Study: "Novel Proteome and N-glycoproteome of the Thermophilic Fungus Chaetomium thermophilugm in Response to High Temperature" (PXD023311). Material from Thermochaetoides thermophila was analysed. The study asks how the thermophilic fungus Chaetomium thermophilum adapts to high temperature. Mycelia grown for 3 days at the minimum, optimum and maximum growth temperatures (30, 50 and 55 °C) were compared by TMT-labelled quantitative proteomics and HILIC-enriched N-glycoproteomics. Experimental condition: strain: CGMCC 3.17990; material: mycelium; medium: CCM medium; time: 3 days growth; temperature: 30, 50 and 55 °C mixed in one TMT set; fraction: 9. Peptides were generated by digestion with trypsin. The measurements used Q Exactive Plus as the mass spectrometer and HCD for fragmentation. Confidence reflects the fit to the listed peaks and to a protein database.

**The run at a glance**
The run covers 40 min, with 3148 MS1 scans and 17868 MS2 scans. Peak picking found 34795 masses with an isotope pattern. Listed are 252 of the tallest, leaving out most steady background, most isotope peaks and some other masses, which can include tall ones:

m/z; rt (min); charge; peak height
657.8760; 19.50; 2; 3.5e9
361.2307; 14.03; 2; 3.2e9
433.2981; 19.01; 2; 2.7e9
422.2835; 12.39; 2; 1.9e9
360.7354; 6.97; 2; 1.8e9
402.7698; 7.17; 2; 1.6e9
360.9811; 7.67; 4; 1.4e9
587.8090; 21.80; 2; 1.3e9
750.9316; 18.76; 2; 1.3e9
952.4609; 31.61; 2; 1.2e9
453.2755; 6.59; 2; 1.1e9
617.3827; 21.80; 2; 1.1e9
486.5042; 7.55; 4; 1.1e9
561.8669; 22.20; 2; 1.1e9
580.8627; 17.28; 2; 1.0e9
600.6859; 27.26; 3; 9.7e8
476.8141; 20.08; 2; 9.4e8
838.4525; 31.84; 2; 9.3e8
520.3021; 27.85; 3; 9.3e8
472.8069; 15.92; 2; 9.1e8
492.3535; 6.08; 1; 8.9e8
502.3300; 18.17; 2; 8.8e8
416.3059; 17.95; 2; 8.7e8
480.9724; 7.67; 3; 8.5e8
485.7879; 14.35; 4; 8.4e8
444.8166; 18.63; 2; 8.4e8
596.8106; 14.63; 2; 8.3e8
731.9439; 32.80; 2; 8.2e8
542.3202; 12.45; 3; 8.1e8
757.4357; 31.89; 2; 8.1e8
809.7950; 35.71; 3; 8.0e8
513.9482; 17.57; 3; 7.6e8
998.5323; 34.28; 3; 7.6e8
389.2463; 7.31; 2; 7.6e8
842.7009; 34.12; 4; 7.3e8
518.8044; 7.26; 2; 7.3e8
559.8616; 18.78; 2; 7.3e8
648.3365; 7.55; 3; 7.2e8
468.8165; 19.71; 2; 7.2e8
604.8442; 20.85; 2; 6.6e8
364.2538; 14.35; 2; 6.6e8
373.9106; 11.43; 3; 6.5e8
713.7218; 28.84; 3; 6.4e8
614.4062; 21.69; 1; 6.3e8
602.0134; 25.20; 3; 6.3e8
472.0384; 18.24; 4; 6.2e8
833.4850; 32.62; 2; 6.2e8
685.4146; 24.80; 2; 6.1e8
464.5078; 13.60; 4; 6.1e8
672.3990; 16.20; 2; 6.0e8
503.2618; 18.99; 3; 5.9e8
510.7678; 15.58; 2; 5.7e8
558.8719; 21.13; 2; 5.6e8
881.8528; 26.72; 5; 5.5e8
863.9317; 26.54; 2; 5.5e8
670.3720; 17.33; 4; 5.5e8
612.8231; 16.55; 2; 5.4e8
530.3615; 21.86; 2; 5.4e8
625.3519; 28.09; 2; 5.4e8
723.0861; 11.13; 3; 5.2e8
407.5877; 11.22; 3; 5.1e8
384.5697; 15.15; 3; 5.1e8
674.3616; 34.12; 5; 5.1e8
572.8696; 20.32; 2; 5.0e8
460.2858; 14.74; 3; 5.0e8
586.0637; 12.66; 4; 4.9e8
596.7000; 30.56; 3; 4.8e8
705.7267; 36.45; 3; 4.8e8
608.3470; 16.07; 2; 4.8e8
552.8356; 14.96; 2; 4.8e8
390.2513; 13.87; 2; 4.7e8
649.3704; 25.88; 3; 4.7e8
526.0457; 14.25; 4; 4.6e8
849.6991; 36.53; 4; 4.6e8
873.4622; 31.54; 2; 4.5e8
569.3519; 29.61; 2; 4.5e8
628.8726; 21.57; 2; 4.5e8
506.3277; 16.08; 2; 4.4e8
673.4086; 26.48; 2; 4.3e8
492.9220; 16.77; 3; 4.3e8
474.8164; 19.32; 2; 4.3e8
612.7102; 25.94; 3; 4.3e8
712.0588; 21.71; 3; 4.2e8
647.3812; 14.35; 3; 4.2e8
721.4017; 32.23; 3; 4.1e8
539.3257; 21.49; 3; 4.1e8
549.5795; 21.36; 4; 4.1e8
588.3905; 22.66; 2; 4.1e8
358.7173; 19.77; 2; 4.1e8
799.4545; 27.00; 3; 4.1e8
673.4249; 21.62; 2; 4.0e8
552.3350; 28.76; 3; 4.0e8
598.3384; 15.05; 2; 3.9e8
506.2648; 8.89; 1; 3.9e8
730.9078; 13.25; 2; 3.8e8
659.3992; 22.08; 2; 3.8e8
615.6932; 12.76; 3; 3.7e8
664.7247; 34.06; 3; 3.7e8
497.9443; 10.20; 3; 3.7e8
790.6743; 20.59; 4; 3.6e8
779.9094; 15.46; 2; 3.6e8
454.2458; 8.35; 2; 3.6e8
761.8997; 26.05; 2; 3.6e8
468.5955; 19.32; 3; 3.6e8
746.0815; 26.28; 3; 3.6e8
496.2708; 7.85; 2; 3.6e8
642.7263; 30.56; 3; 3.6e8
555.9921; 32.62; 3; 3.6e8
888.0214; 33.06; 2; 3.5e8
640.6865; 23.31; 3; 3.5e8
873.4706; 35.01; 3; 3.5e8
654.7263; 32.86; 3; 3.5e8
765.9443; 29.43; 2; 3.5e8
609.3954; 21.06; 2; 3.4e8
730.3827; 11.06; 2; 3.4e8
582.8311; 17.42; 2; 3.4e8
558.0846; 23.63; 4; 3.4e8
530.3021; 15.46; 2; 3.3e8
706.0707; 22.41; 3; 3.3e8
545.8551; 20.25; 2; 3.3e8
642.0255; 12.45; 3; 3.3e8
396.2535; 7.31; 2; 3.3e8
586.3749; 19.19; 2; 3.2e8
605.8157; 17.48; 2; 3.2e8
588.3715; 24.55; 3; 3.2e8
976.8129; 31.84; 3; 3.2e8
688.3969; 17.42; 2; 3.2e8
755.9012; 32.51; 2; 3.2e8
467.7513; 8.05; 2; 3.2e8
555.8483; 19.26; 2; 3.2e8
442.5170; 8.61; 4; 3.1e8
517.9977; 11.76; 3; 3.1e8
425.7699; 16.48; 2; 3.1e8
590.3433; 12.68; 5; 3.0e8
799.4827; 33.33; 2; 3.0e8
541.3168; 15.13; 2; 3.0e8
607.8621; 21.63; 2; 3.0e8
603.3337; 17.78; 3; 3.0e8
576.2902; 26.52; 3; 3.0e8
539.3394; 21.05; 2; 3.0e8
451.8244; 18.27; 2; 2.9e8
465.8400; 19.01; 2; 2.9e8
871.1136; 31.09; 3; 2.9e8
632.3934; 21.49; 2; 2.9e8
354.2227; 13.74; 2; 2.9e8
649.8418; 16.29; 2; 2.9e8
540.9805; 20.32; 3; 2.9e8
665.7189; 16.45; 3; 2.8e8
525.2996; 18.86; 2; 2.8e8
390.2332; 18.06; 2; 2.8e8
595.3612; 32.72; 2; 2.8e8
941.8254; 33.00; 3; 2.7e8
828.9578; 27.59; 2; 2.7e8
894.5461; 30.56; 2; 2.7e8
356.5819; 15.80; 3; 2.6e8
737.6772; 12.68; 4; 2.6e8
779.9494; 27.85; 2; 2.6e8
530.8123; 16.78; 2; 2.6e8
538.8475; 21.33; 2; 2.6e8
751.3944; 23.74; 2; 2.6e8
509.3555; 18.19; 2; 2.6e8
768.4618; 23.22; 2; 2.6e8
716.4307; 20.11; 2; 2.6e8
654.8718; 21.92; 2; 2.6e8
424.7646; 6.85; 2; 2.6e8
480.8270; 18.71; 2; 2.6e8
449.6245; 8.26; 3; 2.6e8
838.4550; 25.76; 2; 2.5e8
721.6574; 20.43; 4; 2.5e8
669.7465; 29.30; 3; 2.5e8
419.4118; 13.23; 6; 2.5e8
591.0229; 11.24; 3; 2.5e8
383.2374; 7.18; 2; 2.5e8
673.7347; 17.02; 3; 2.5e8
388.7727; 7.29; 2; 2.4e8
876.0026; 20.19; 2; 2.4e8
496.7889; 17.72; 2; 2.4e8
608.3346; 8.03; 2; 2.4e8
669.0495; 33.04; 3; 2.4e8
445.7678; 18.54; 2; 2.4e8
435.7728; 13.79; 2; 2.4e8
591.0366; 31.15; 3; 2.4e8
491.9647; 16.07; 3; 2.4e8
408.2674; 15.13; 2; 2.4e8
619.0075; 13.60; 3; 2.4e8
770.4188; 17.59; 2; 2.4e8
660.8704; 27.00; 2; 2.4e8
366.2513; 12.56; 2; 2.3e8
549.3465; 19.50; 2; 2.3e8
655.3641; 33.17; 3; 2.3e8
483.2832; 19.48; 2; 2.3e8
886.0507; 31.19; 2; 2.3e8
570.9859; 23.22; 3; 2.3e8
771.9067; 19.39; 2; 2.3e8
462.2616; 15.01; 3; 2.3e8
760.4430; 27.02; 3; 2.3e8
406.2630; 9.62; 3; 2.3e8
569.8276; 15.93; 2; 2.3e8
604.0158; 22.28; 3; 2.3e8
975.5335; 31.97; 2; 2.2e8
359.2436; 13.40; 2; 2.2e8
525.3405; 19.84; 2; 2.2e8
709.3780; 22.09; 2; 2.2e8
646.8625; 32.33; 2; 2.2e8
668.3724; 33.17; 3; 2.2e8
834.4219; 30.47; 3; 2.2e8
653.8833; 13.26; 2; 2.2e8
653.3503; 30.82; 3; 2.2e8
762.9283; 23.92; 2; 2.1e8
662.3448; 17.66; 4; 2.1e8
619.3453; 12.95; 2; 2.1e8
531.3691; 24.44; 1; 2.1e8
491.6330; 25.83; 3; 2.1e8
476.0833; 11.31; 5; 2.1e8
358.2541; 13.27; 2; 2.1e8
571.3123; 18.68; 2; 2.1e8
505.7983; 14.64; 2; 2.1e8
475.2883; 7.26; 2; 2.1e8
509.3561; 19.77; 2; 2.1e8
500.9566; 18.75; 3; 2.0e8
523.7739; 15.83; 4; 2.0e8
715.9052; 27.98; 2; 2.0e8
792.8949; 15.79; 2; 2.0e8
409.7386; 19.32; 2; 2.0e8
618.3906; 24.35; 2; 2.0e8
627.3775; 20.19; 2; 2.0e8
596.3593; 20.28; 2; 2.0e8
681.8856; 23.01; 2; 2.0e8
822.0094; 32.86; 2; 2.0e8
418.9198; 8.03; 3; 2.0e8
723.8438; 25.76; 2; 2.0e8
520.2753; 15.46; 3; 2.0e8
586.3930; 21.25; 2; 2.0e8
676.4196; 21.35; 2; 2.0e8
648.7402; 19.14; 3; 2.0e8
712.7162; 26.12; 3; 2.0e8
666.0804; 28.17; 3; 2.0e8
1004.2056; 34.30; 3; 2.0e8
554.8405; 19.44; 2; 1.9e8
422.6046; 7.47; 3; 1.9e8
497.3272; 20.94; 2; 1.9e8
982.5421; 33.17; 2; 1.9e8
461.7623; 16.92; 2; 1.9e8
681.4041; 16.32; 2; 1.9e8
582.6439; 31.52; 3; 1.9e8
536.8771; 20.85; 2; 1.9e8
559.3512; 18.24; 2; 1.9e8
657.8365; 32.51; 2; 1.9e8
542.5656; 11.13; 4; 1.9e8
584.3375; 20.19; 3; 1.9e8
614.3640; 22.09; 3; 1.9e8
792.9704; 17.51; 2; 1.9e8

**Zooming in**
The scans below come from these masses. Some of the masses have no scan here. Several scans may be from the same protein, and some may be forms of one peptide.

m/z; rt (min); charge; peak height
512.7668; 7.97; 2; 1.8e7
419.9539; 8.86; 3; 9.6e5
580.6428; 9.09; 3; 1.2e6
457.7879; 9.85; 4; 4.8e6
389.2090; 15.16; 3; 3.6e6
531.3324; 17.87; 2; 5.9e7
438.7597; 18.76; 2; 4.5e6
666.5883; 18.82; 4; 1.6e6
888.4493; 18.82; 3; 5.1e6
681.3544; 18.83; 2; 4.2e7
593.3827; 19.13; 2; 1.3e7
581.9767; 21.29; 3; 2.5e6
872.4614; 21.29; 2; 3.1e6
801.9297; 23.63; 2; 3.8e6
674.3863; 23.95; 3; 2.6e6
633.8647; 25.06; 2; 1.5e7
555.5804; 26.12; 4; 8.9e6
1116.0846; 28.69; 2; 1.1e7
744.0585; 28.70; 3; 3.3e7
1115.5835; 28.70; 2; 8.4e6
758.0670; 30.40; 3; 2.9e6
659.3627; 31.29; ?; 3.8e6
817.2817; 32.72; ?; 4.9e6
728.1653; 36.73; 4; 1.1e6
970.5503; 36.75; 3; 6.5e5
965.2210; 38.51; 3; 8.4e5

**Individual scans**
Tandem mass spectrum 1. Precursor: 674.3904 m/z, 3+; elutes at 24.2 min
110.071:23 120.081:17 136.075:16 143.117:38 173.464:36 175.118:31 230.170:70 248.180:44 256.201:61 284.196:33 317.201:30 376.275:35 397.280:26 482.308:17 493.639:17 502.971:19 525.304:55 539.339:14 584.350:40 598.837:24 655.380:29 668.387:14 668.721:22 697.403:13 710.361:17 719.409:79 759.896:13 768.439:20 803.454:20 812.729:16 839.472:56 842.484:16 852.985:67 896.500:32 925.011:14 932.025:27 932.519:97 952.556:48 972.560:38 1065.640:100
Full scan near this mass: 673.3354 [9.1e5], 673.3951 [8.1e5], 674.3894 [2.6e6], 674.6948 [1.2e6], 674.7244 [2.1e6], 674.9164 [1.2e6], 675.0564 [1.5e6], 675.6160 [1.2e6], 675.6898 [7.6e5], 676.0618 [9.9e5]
Top candidate: [TMT6plex]-SPYK[TMT6plex]DFLQPALQR
Chance of being right: 99%
Also possible: none
Protein: Nucleoporin NDC1 (NDC1, G0S235, Chaetomium thermophilum)
Assigned peaks: imm. F = 120.081, imm. Y = 136.075, y1 = 175.118, tag ion = 230.170, b1 = 317.201, b5++ = 525.304, y5 = 584.350, b6++ = 598.837, b7++ = 655.380, precursor-H2O+++ = 668.387, precursor-H2O+++ isotope = 668.721, b8++ = 719.409, b10++ = 803.454, y12++ = 852.985, y8 = 972.560

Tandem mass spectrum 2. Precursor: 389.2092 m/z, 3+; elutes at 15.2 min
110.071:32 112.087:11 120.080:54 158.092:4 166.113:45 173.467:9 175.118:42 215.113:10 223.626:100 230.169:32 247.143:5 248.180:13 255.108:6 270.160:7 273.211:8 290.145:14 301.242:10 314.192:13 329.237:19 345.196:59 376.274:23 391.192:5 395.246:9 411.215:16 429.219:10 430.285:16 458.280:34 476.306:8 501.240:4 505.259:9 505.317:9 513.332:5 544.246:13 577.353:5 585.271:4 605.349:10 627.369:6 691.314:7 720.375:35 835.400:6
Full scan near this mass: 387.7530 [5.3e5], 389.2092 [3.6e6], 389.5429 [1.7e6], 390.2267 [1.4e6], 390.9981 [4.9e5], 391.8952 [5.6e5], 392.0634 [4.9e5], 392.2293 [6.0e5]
Top candidate: [TMT6plex]-DLFDDRR
Chance of being right: 99%
Also possible: none
Protein: Splicing factor U2AF subunit (CTHT_0003520, G0RZM8, Chaetomium thermophilum)
Assigned peaks: imm. R-NH3 = 112.087, imm. F = 120.080, y1-NH3 = 158.092, y2++ = 166.113, y1 = 175.118, y3-NH3++ = 215.113, y3++ = 223.626, tag ion = 230.169, y2-NH3 = 314.192, b1 = 345.196, y6++ = 411.215, y3-NH3 = 429.219, a2 = 430.285, b2 = 458.280, y4-NH3 = 544.246, a3 = 577.353, b3 = 605.349, y5-NH3 = 691.314, b4 = 720.375, b5 = 835.400

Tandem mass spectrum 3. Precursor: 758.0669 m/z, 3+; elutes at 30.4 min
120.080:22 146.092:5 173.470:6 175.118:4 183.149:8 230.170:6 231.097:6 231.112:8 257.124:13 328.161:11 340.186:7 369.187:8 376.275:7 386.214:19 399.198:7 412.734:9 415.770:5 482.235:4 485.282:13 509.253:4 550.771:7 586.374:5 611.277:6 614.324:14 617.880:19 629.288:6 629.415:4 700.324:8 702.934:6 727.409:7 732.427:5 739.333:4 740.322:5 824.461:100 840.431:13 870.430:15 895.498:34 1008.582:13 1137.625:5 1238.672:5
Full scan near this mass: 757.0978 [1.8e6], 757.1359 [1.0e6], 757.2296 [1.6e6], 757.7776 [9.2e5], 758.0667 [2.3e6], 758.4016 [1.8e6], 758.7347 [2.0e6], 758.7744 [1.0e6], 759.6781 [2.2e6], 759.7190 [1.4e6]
Top candidate: none found

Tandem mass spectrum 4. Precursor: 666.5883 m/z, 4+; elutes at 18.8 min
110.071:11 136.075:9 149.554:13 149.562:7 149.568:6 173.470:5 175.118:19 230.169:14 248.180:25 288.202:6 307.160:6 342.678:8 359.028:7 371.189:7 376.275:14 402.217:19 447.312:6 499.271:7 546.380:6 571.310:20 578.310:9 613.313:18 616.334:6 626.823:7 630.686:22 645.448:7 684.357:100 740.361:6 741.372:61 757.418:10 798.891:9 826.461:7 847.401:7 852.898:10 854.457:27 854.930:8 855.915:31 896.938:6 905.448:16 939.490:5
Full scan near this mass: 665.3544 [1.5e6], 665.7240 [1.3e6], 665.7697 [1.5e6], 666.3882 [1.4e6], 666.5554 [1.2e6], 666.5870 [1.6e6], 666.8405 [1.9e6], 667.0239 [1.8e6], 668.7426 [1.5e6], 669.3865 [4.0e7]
Top candidate: [TMT6plex]-GDPNAGLVNNDPEPMRPITVGDR
Chance of being right: 99%
Also possible: none
Protein: Mannan endo-1,6-alpha-mannosidase (CTHT_0000200, G0RXS3, Chaetomium thermophilum)
Assigned peaks: y1 = 175.118, tag ion = 230.169, b2 = 402.217, b3 = 499.271, y10++ = 571.310, b4 = 613.313, y11-H2O++ = 626.823, b5 = 684.357, b6 = 741.372, y7 = 757.418, y14++ = 798.891, a7 = 826.461, y15-NH3++ = 847.401, b7 = 854.457, y15++ = 855.915, y16-NH3++ = 896.938, y16++ = 905.448

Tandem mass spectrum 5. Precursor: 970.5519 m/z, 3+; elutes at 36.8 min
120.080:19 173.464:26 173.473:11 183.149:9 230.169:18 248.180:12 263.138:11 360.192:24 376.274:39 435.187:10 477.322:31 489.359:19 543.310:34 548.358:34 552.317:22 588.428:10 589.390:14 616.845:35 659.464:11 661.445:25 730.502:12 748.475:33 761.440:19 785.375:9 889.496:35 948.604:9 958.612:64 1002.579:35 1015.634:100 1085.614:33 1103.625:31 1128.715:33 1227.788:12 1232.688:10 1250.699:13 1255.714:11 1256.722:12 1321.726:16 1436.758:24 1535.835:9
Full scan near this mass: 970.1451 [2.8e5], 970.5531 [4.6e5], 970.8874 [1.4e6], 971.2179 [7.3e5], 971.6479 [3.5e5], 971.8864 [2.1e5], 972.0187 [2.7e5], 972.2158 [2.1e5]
Top candidate: [TMT6plex]-FLVGDQLTFADVM[Oxidation]VLGPLSLATK[TMT6plex]
Chance of being right: 99%
Also possible: none
Protein: Glutathione S-transferase-like protein (CTHT_0020140, G0S391, Chaetomium thermophilum)
Assigned peaks: imm. F = 120.080, tag ion = 230.169, internal M[Oxidation]VL = 360.192, y1 = 376.274, internal TFAD = 435.187, y2 = 477.322, y3 = 548.358, b3 = 589.390, y4 = 661.445, y5 = 748.475, b5 = 761.440, b6 = 889.496, y7 = 958.612, b7 = 1002.579, y8 = 1015.634, b8-H2O = 1085.614, b8 = 1103.625, y9 = 1128.715, y10 = 1227.788, b9-H2O = 1232.688, b9 = 1250.699, b10 = 1321.726, b11 = 1436.758, b12 = 1535.835

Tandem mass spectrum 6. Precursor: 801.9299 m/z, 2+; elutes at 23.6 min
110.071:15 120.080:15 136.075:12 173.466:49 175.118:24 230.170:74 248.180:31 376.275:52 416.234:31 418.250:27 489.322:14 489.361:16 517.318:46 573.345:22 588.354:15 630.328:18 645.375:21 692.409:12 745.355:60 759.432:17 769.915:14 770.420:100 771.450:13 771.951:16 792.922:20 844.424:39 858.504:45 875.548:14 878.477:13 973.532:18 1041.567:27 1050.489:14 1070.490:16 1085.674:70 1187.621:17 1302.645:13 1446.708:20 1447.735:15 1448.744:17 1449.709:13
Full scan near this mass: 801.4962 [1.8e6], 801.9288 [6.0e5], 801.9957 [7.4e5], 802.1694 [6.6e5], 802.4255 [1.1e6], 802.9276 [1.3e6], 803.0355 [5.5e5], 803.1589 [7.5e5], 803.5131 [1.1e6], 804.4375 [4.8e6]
Top candidate: [TMT6plex]-ADVDDVPSSLLSR
Chance of being right: 99%
Also possible: none
Protein: NAD-independent histone deacetylase-like protein (CTHT_0024130, G0S5A6, Chaetomium thermophilum)
Assigned peaks: y1 = 175.118, tag ion = 230.170, b2 = 416.234, b4 = 630.328, b5 = 745.355, y7 = 759.432, precursor-H2O++ = 792.922, b6 = 844.424, y8 = 858.504, y9 = 973.532, y11 = 1187.621, y12 = 1302.645

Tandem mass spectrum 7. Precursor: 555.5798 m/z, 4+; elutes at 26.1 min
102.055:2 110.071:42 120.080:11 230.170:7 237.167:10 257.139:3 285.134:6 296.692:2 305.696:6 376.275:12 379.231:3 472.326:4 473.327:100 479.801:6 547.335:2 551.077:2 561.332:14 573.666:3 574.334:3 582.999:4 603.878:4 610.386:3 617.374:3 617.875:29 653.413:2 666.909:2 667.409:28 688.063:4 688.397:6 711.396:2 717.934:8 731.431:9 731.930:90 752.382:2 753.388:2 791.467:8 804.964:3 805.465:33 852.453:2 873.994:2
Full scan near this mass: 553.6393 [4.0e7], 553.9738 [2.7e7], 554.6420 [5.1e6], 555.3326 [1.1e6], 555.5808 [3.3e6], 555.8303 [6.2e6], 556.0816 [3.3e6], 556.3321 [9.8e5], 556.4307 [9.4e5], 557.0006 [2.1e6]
Top candidate: [TMT6plex]-ELK[TMT6plex]EYLVEFHPK[TMT6plex]
Chance of being right: 99%
Also possible: none
Protein: Cytochrome c oxidase-like protein (CTHT_0014210, G0S1N2, Chaetomium thermophilum)
Assigned peaks: imm. E = 102.055, imm. H = 110.071, imm. F = 120.080, tag ion = 230.170, y2++ = 237.167, internal FH-CO = 257.139, internal FH = 285.134, y3++ = 305.696, y1 = 376.275, y4++ = 379.231, y2 = 473.327, b4++ = 479.801, precursor-H2O++++ = 551.077, b5++ = 561.332, b10+++ = 582.999, y3 = 610.386, b6++ = 617.875, b7++ = 667.409, b8++ = 731.930, b9++ = 805.465, b10++ = 873.994

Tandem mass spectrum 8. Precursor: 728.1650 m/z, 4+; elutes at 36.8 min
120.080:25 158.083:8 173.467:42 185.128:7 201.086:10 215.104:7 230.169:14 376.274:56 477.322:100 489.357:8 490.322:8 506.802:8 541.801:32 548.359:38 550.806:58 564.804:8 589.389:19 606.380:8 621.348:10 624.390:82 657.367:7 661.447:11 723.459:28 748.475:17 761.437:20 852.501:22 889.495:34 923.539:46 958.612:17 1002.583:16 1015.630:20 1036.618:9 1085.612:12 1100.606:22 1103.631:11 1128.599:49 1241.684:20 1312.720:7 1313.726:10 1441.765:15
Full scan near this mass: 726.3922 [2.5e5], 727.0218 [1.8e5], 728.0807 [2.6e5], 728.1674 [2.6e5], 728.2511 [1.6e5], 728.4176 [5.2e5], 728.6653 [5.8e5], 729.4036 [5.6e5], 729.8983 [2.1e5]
Same neutral mass as scan 5, in a different charge state and at about the same time. The peaks in common include that scan's b8, y1, y2, y3, y4, y5, y7 and y8.
Top candidate: [TMT6plex]-FLVGDQLTFADVM[Oxidation]VLGPLSLATK[TMT6plex]
Chance of being right: 99%
Also possible: none
Protein: Glutathione S-transferase-like protein (CTHT_0020140, G0S391, Chaetomium thermophilum)
Assigned peaks: imm. F = 120.080, internal LA = 185.128, internal DV = 215.104, tag ion = 230.169, y1 = 376.274, y2 = 477.322, b2 = 490.322, y3 = 548.359, b3 = 589.389, y4 = 661.447, y5 = 748.475, b5 = 761.437, b6 = 889.495, y7 = 958.612, b7 = 1002.583, y8 = 1015.630, b8-H2O = 1085.612, b8 = 1103.631

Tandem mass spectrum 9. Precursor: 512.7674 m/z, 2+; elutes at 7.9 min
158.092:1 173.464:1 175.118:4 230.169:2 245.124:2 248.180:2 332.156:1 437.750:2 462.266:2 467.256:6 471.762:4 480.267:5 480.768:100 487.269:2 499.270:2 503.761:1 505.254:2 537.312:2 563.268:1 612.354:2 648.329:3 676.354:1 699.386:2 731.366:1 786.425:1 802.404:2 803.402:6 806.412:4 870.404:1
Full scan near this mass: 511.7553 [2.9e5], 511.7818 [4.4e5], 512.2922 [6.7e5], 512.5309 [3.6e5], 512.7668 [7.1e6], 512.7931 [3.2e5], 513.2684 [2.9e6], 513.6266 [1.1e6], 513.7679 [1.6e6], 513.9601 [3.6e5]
Top candidate: [TMT6plex]-M[Oxidation]GELSSR
Chance of being right: 90%
Also possible: none
Protein: Protein transport protein SEC22 (CTHT_0028250, G0S7I4, Chaetomium thermophilum)
Assigned peaks: y1-NH3 = 158.092, y1 = 175.118, tag ion = 230.169, y2-NH3 = 245.124, y3-NH3 = 332.156, y4 = 462.266, precursor-CH4SO++ = 480.768, b3-CH4SO = 499.270, precursor-H2O++ = 503.761, b3 = 563.268, b4-CH4SO = 612.354, y6 = 648.329, b4 = 676.354, b5-CH4SO = 699.386

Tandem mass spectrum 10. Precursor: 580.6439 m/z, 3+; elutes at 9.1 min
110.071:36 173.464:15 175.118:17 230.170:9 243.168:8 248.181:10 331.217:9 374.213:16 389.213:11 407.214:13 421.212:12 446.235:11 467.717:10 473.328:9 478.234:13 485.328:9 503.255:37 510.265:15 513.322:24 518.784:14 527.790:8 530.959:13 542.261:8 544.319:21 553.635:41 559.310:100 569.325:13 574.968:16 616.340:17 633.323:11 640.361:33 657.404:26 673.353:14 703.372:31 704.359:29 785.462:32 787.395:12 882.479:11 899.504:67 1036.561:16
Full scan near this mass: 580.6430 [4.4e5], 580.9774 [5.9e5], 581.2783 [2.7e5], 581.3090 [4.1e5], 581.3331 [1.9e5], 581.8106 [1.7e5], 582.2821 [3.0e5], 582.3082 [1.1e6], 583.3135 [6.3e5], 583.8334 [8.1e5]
Top candidate: [TMT6plex]-M[Oxidation]QQAHNQLQQIR
Chance of being right: 99%
Also possible: none
Protein: Mediator of RNA polymerase II transcription subunit 18 (MED18, G0RYQ4, Chaetomium thermophilum)
Assigned peaks: imm. H = 110.071, y1 = 175.118, tag ion = 230.170, b5++ = 421.212, b6++ = 478.234, y8++ = 518.784, b7++ = 542.261, y4 = 544.319, precursor-CH4SO+++ = 559.310, b3-CH4SO = 569.325, precursor-NH3+++ = 574.968, b3 = 633.323, b4-CH4SO = 640.361, y5 = 657.404, b4 = 704.359, y6 = 785.462, y7-NH3 = 882.479, y7 = 899.504, y8 = 1036.561

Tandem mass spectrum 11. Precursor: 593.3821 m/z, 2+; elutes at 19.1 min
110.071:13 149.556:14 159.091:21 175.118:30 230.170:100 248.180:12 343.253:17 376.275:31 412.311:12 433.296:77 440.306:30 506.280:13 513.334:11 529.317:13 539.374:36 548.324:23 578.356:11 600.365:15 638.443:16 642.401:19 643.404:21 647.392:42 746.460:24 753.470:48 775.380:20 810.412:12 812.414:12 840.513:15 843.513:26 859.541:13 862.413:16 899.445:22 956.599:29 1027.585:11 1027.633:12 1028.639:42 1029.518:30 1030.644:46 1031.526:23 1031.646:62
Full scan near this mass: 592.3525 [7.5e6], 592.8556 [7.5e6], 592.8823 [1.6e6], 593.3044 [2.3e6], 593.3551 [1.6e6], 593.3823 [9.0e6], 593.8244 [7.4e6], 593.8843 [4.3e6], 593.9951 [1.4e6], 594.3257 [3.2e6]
Top candidate: [TMT6plex]-PLVVDGK[TMT6plex]
Chance of being right: 90%
Also possible: none
Assigned peaks: tag ion = 230.170, y1 = 376.275, a2 = 412.311, y2 = 433.296, b2 = 440.306, b3 = 539.374, y3 = 548.324, b4 = 638.443, y4 = 647.392, y5 = 746.460, b5 = 753.470, y6 = 859.541

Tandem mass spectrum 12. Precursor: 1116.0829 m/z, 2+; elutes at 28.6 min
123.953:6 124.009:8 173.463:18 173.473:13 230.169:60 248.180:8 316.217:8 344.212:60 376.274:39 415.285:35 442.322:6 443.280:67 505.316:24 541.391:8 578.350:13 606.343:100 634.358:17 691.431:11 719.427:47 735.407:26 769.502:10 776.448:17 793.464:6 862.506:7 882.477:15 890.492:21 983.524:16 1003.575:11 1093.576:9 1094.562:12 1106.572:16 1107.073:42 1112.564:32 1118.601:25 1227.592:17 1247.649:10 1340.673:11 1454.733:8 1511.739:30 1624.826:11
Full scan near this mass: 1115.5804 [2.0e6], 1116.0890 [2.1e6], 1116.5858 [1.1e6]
Top candidate: [TMT6plex]-NVYIGNLDETFTEEK[TMT6plex] at M+1
Chance of being right: 99%
Also possible: none
Protein: RNA recognition motif-containing protein (CTHT_0069940, G0SHG5, Chaetomium thermophilum)
Assigned peaks: tag ion = 230.169, a1 = 316.217, b1 = 344.212, y1 = 376.274, a2 = 415.285, b2 = 443.280, y2 = 505.316, a3 = 578.350, b3 = 606.343, y3 = 634.358, a4 = 691.431, b4 = 719.427, y4 = 735.407, b5 = 776.448, y5 = 882.477, b6 = 890.492, y6 = 983.524, b7 = 1003.575, y7-H2O = 1094.562, precursor-H2O++ = 1106.572, precursor-NH3++ = 1107.073, y7 = 1112.564, b8 = 1118.601, y8 = 1227.592, b9 = 1247.649, y9 = 1340.673, y11 = 1511.739, y12 = 1624.826

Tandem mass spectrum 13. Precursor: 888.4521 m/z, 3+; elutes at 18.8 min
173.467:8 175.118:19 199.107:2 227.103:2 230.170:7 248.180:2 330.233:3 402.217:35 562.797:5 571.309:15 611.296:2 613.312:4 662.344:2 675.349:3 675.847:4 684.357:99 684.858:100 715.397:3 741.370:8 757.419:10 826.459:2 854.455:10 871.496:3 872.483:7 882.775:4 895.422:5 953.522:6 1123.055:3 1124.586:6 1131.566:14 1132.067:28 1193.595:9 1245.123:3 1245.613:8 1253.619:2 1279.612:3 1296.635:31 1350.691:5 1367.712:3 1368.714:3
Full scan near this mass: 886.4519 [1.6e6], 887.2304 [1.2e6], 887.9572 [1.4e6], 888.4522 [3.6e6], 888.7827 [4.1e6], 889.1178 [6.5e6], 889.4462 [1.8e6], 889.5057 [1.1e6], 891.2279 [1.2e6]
Same neutral mass as scan 4, at another charge and at about the same time. The peaks in common include scan 4's b2, b4, b5, b6, b7, y1, y7 and y10++.
Top candidate: [TMT6plex]-GDPNAGLVNNDPEPMRPITVGDR
Chance of being right: 90%
Also possible: none
Protein: Mannan endo-1,6-alpha-mannosidase (CTHT_0000200, G0RXS3, Chaetomium thermophilum)
Assigned peaks: y1 = 175.118, internal PE-CO = 199.107, internal PE = 227.103, tag ion = 230.170, b2 = 402.217, y10-NH3++ = 562.797, y10++ = 571.309, internal PEPMR = 611.296, b4 = 613.312, y12-H2O++ = 675.349, y12-NH3++ = 675.847, b5 = 684.357, b6 = 741.370, y7 = 757.419, a7 = 826.459, b7 = 854.455, precursor-NH3+++ = 882.775, b8 = 953.522, y21-NH3++ = 1123.055, y10-NH3 = 1124.586, y21++ = 1131.566, y21++ isotope = 1132.067, b22++ = 1245.123, b22++ isotope = 1245.613, y11-NH3 = 1253.619, b11-NH3 = 1279.612, b11 = 1296.635, y12-NH3 = 1350.691, y12 = 1367.712, y12 isotope = 1368.714

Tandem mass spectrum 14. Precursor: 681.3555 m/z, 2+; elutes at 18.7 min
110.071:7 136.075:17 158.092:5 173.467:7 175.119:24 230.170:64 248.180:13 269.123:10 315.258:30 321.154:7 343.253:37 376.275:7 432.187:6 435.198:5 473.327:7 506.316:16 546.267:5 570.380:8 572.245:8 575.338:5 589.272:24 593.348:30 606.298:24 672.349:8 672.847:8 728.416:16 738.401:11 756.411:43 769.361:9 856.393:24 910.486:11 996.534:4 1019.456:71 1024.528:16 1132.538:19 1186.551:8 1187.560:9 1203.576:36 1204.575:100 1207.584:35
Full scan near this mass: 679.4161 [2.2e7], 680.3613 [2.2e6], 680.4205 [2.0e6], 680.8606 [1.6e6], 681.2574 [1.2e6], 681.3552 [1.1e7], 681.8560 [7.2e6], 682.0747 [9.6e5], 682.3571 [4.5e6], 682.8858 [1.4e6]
Top candidate: [TMT6plex]-IYSYPGNYR
Chance of being right: 99%
Also possible: none
Protein: Glutathione S-transferase-like protein (CTHT_0020140, G0S391, Chaetomium thermophilum)
Assigned peaks: imm. Y = 136.075, y1-NH3 = 158.092, y1 = 175.119, tag ion = 230.170, internal PGN = 269.123, a1 = 315.258, y2-NH3 = 321.154, b1 = 343.253, internal YPGN = 432.187, y3-NH3 = 435.198, b2 = 506.316, b3-H2O = 575.338, y5-NH3 = 589.272, b3 = 593.348, y5 = 606.298, precursor-H2O++ = 672.349, precursor-NH3++ = 672.847, a4 = 728.416, b4-H2O = 738.401, b4 = 756.411, y6 = 769.361, y7 = 856.393, b6 = 910.486, a7 = 996.534, y8 = 1019.456, b7 = 1024.528

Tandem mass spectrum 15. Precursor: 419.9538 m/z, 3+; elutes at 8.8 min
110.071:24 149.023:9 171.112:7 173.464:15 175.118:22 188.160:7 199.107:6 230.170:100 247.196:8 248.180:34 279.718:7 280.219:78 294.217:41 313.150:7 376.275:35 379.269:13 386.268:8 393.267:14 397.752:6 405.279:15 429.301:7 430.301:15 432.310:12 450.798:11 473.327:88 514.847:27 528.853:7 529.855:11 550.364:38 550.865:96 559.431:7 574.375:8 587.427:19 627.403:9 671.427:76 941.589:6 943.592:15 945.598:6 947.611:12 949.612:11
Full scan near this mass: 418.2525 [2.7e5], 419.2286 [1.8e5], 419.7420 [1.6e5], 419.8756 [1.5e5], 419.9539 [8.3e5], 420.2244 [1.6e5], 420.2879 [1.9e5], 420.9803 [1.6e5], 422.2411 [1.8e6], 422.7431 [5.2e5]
Top candidate: unknown

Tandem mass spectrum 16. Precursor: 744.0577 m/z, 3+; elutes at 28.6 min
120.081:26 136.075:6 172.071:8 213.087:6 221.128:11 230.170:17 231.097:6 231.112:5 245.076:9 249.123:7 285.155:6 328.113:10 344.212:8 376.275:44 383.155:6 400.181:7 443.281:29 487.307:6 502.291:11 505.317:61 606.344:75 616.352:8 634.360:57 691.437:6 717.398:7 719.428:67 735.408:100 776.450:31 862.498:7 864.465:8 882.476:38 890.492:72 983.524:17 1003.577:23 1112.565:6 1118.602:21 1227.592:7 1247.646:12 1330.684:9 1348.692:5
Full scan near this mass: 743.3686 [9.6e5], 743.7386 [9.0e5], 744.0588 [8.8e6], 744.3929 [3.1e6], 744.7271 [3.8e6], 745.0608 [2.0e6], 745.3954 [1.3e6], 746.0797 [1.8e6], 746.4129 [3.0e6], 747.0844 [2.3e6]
Top candidate: [TMT6plex]-NVYIGNLDETFTEEK[TMT6plex]
Chance of being right: 99%
Also possible: none
Protein: RNA recognition motif-containing protein (CTHT_0069940, G0SHG5, Chaetomium thermophilum)
Assigned peaks: imm. F = 120.081, imm. Y = 136.075, internal GN = 172.071, internal ET-H2O = 213.087, internal TF-CO = 221.128, tag ion = 230.170, internal ET = 231.097, internal TF-H2O = 231.112, internal DE = 245.076, internal TF = 249.123, internal IGN = 285.155, b1 = 344.212, y1 = 376.275, internal GNLD = 400.181, b2 = 443.281, y2-H2O = 487.307, y2 = 505.317, b3 = 606.344, y3-H2O = 616.352, y3 = 634.360, a4 = 691.437, y4-H2O = 717.398, b4 = 719.428, y4 = 735.408, b5 = 776.450, a6 = 862.498, y5-H2O = 864.465, y5 = 882.476, b6 = 890.492, y6 = 983.524, b7 = 1003.577, y7 = 1112.565, b8 = 1118.602, y8 = 1227.592, b9 = 1247.646, b10-H2O = 1330.684, b10 = 1348.692

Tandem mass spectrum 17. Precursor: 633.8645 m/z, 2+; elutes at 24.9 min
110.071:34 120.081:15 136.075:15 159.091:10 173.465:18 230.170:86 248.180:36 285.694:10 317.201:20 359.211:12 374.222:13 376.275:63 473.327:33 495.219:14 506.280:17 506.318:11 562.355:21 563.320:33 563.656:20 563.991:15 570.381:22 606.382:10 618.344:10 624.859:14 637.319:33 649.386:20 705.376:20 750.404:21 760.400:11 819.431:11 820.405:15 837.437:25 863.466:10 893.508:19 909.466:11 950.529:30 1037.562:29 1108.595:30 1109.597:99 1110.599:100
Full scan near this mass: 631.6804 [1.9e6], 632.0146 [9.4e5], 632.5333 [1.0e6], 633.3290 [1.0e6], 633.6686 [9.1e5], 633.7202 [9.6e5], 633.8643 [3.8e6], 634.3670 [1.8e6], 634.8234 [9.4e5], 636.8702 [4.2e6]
Top candidate: [TMT6plex]-SGPFSWK[TMT6plex]
Chance of being right: 99%
Also possible: none
Protein: Cytochrome c oxidase-like protein (CTHT_0014210, G0S1N2, Chaetomium thermophilum)
Assigned peaks: imm. F = 120.081, imm. W = 159.091, tag ion = 230.170, b1 = 317.201, b2 = 374.222, y1 = 376.275, y2 = 562.355, b4 = 618.344, precursor-H2O++ = 624.859, y3 = 649.386, b5 = 705.376, y5 = 893.508, y6 = 950.529

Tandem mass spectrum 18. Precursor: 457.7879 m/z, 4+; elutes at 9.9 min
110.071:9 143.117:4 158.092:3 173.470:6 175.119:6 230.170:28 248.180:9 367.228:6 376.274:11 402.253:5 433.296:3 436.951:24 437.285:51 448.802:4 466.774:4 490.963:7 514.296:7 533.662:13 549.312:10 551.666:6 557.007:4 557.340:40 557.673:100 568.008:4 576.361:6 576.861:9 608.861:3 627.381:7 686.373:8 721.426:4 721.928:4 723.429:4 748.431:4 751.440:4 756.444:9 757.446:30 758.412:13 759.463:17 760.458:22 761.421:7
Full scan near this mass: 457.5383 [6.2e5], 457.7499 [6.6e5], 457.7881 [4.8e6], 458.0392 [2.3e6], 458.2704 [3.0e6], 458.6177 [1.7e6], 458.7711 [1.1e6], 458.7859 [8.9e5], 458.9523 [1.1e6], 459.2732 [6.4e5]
Top candidate: [TMT6plex]-SK[TMT6plex]EEYK[TMT6plex]K[TMT6plex]
Chance of being right: 40%
Also possible: something else (60%)
Protein: RNA recognition motif-containing protein (CTHT_0069940, G0SHG5, Chaetomium thermophilum), if the peptide is right
Assigned peaks: tag ion = 230.170, y1 = 376.274, b3++ = 402.253, y3++ = 448.802, b4++ = 466.774

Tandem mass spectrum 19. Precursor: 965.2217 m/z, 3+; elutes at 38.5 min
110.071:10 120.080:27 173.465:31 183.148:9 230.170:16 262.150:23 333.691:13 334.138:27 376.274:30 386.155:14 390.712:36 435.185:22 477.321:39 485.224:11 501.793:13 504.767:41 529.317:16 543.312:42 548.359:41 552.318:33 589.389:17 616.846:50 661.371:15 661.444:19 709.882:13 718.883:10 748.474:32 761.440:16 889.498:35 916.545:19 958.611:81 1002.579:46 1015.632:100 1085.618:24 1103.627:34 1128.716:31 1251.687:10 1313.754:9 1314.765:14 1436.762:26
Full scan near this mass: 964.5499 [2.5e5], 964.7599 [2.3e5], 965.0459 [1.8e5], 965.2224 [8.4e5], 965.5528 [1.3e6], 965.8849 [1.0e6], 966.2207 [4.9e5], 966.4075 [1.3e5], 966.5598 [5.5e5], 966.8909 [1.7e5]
Compared with scan 8, this peptide measures about 15.99 Da lighter. The peaks in common include scan 8's b8, y1, y2, y3, y4, y5, y7 and y8.
Top candidate: [TMT6plex]-FLVGDQLTFADVMVLGPLSLATK[TMT6plex]
Chance of being right: 99%
Also possible: none
Protein: Glutathione S-transferase-like protein (CTHT_0020140, G0S391, Chaetomium thermophilum)
Assigned peaks: imm. F = 120.080, tag ion = 230.170, internal FAD = 334.138, y1 = 376.274, internal TFAD = 435.185, y2 = 477.321, y3 = 548.359, b3 = 589.389, y4 = 661.444, y5 = 748.474, b5 = 761.440, b6 = 889.498, y7 = 958.611, b7 = 1002.579, y8 = 1015.632, b8-H2O = 1085.618, b8 = 1103.627, y9 = 1128.716, b11 = 1436.762

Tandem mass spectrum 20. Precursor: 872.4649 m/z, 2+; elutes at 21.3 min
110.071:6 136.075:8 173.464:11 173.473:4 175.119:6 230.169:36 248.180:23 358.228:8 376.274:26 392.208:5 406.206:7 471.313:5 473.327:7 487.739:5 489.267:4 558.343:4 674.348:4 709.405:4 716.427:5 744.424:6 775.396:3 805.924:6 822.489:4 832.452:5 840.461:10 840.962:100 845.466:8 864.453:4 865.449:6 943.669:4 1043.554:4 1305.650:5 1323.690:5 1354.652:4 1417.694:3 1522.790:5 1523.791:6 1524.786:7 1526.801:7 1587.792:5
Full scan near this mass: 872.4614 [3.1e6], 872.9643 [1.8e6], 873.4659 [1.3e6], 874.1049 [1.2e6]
Top candidate: [TMT6plex]-QMTGQM[Oxidation]LAFDK[TMT6plex]
Chance of being right: 90%
Also possible: none
Protein: Sm protein B (CTHT_0072980, G0SHQ3, Chaetomium thermophilum)
Assigned peaks: tag ion = 230.169, b1 = 358.228, y1 = 376.274, b2 = 489.267, y4 = 709.405, b5 = 775.396, y5 = 822.489, precursor-CH4SO++ = 840.461

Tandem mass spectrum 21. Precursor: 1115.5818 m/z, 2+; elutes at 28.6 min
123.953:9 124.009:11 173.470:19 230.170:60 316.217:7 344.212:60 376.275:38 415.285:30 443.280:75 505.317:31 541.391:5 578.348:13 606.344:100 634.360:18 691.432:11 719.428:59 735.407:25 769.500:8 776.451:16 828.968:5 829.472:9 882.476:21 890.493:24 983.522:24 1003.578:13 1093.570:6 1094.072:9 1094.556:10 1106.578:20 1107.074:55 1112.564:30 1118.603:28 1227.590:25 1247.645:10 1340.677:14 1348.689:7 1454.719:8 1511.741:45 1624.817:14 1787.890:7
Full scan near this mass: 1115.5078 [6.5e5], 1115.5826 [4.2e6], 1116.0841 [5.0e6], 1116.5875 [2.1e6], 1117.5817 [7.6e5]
The same neutral mass as scan 16, at another charge and at about the same time. Shared peaks include scan 16's y1, y2, y3, y4, y5, y6, y7 and y8.
Top candidate: [TMT6plex]-NVYIGNLDETFTEEK[TMT6plex]
Chance of being right: 99%
Also possible: none
Protein: RNA recognition motif-containing protein (CTHT_0069940, G0SHG5, Chaetomium thermophilum)
Assigned peaks: tag ion = 230.170, a1 = 316.217, b1 = 344.212, y1 = 376.275, a2 = 415.285, b2 = 443.280, y2 = 505.317, a3 = 578.348, b3 = 606.344, y3 = 634.360, a4 = 691.432, b4 = 719.428, y4 = 735.407, b5 = 776.451, y5 = 882.476, b6 = 890.493, y6 = 983.522, b7 = 1003.578, y7-H2O = 1094.556, precursor-H2O++ = 1106.578, precursor-NH3++ = 1107.074, y7 = 1112.564, b8 = 1118.603, y8 = 1227.590, b9 = 1247.645, y9 = 1340.677, b10 = 1348.689, y10 = 1454.719, y11 = 1511.741, y12 = 1624.817, y13 = 1787.890

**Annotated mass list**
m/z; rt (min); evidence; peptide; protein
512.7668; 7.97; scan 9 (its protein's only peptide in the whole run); [TMT6plex]-M[Oxidation]GELSSR; Protein transport protein SEC22 (G0S7I4) (rests on one peptide)
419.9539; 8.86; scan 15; unknown; -
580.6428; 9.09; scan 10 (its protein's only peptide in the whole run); [TMT6plex]-M[Oxidation]QQAHNQLQQIR; MED18 (rests on one peptide)
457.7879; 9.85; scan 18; [TMT6plex]-SK[TMT6plex]EEYK[TMT6plex]K[TMT6plex] (only a guess); RNA recognition motif-containing protein (G0SHG5), if the peptide is right
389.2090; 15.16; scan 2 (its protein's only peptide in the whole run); [TMT6plex]-DLFDDRR; Splicing factor U2AF subunit (G0RZM8) (rests on one peptide)
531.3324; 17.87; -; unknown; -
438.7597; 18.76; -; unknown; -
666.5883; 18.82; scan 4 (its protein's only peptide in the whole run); [TMT6plex]-GDPNAGLVNNDPEPMRPITVGDR; Mannan endo-1,6-alpha-mannosidase (G0RXS3) (rests on one peptide)
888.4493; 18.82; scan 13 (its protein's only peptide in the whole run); [TMT6plex]-GDPNAGLVNNDPEPMRPITVGDR; Mannan endo-1,6-alpha-mannosidase (G0RXS3) (rests on one peptide)
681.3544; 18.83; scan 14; [TMT6plex]-IYSYPGNYR; Glutathione S-transferase-like protein (G0S391)
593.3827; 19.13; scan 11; [TMT6plex]-PLVVDGK[TMT6plex]; -
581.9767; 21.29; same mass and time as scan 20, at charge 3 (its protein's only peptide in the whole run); [TMT6plex]-QMTGQM[Oxidation]LAFDK[TMT6plex]; Sm protein B (G0SHQ3) (rests on one peptide)
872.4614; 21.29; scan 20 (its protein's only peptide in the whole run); [TMT6plex]-QMTGQM[Oxidation]LAFDK[TMT6plex]; Sm protein B (G0SHQ3) (rests on one peptide)
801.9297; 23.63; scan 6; [TMT6plex]-ADVDDVPSSLLSR; NAD-independent histone deacetylase-like protein (G0S5A6)
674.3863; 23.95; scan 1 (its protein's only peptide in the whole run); [TMT6plex]-SPYK[TMT6plex]DFLQPALQR; NDC1 (rests on one peptide)
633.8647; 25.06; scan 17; [TMT6plex]-SGPFSWK[TMT6plex]; Cytochrome c oxidase-like protein (G0S1N2)
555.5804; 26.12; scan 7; [TMT6plex]-ELK[TMT6plex]EYLVEFHPK[TMT6plex]; Cytochrome c oxidase-like protein (G0S1N2)
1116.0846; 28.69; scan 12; [TMT6plex]-NVYIGNLDETFTEEK[TMT6plex] at M+1; RNA recognition motif-containing protein (G0SHG5)
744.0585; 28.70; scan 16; [TMT6plex]-NVYIGNLDETFTEEK[TMT6plex]; RNA recognition motif-containing protein (G0SHG5)
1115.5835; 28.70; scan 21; [TMT6plex]-NVYIGNLDETFTEEK[TMT6plex]; RNA recognition motif-containing protein (G0SHG5)
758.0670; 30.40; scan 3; unknown; -
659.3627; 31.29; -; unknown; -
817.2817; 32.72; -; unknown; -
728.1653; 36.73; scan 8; [TMT6plex]-FLVGDQLTFADVM[Oxidation]VLGPLSLATK[TMT6plex]; Glutathione S-transferase-like protein (G0S391)
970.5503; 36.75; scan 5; [TMT6plex]-FLVGDQLTFADVM[Oxidation]VLGPLSLATK[TMT6plex]; Glutathione S-transferase-like protein (G0S391)
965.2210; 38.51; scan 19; [TMT6plex]-FLVGDQLTFADVMVLGPLSLATK[TMT6plex]; Glutathione S-transferase-like protein (G0S391)

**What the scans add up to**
- Scans 5, 8, 14 and 19: 2 peptides of Glutathione S-transferase-like protein (CTHT_0020140, G0S391, Chaetomium thermophilum). These scans cover residues 7-15 and 157-179 of its 222 residues.
- Scans 7 and 17: 2 peptides of Cytochrome c oxidase-like protein (CTHT_0014210, G0S1N2, Chaetomium thermophilum). These scans cover residues 72-78 and 193-204 of its 286 residues.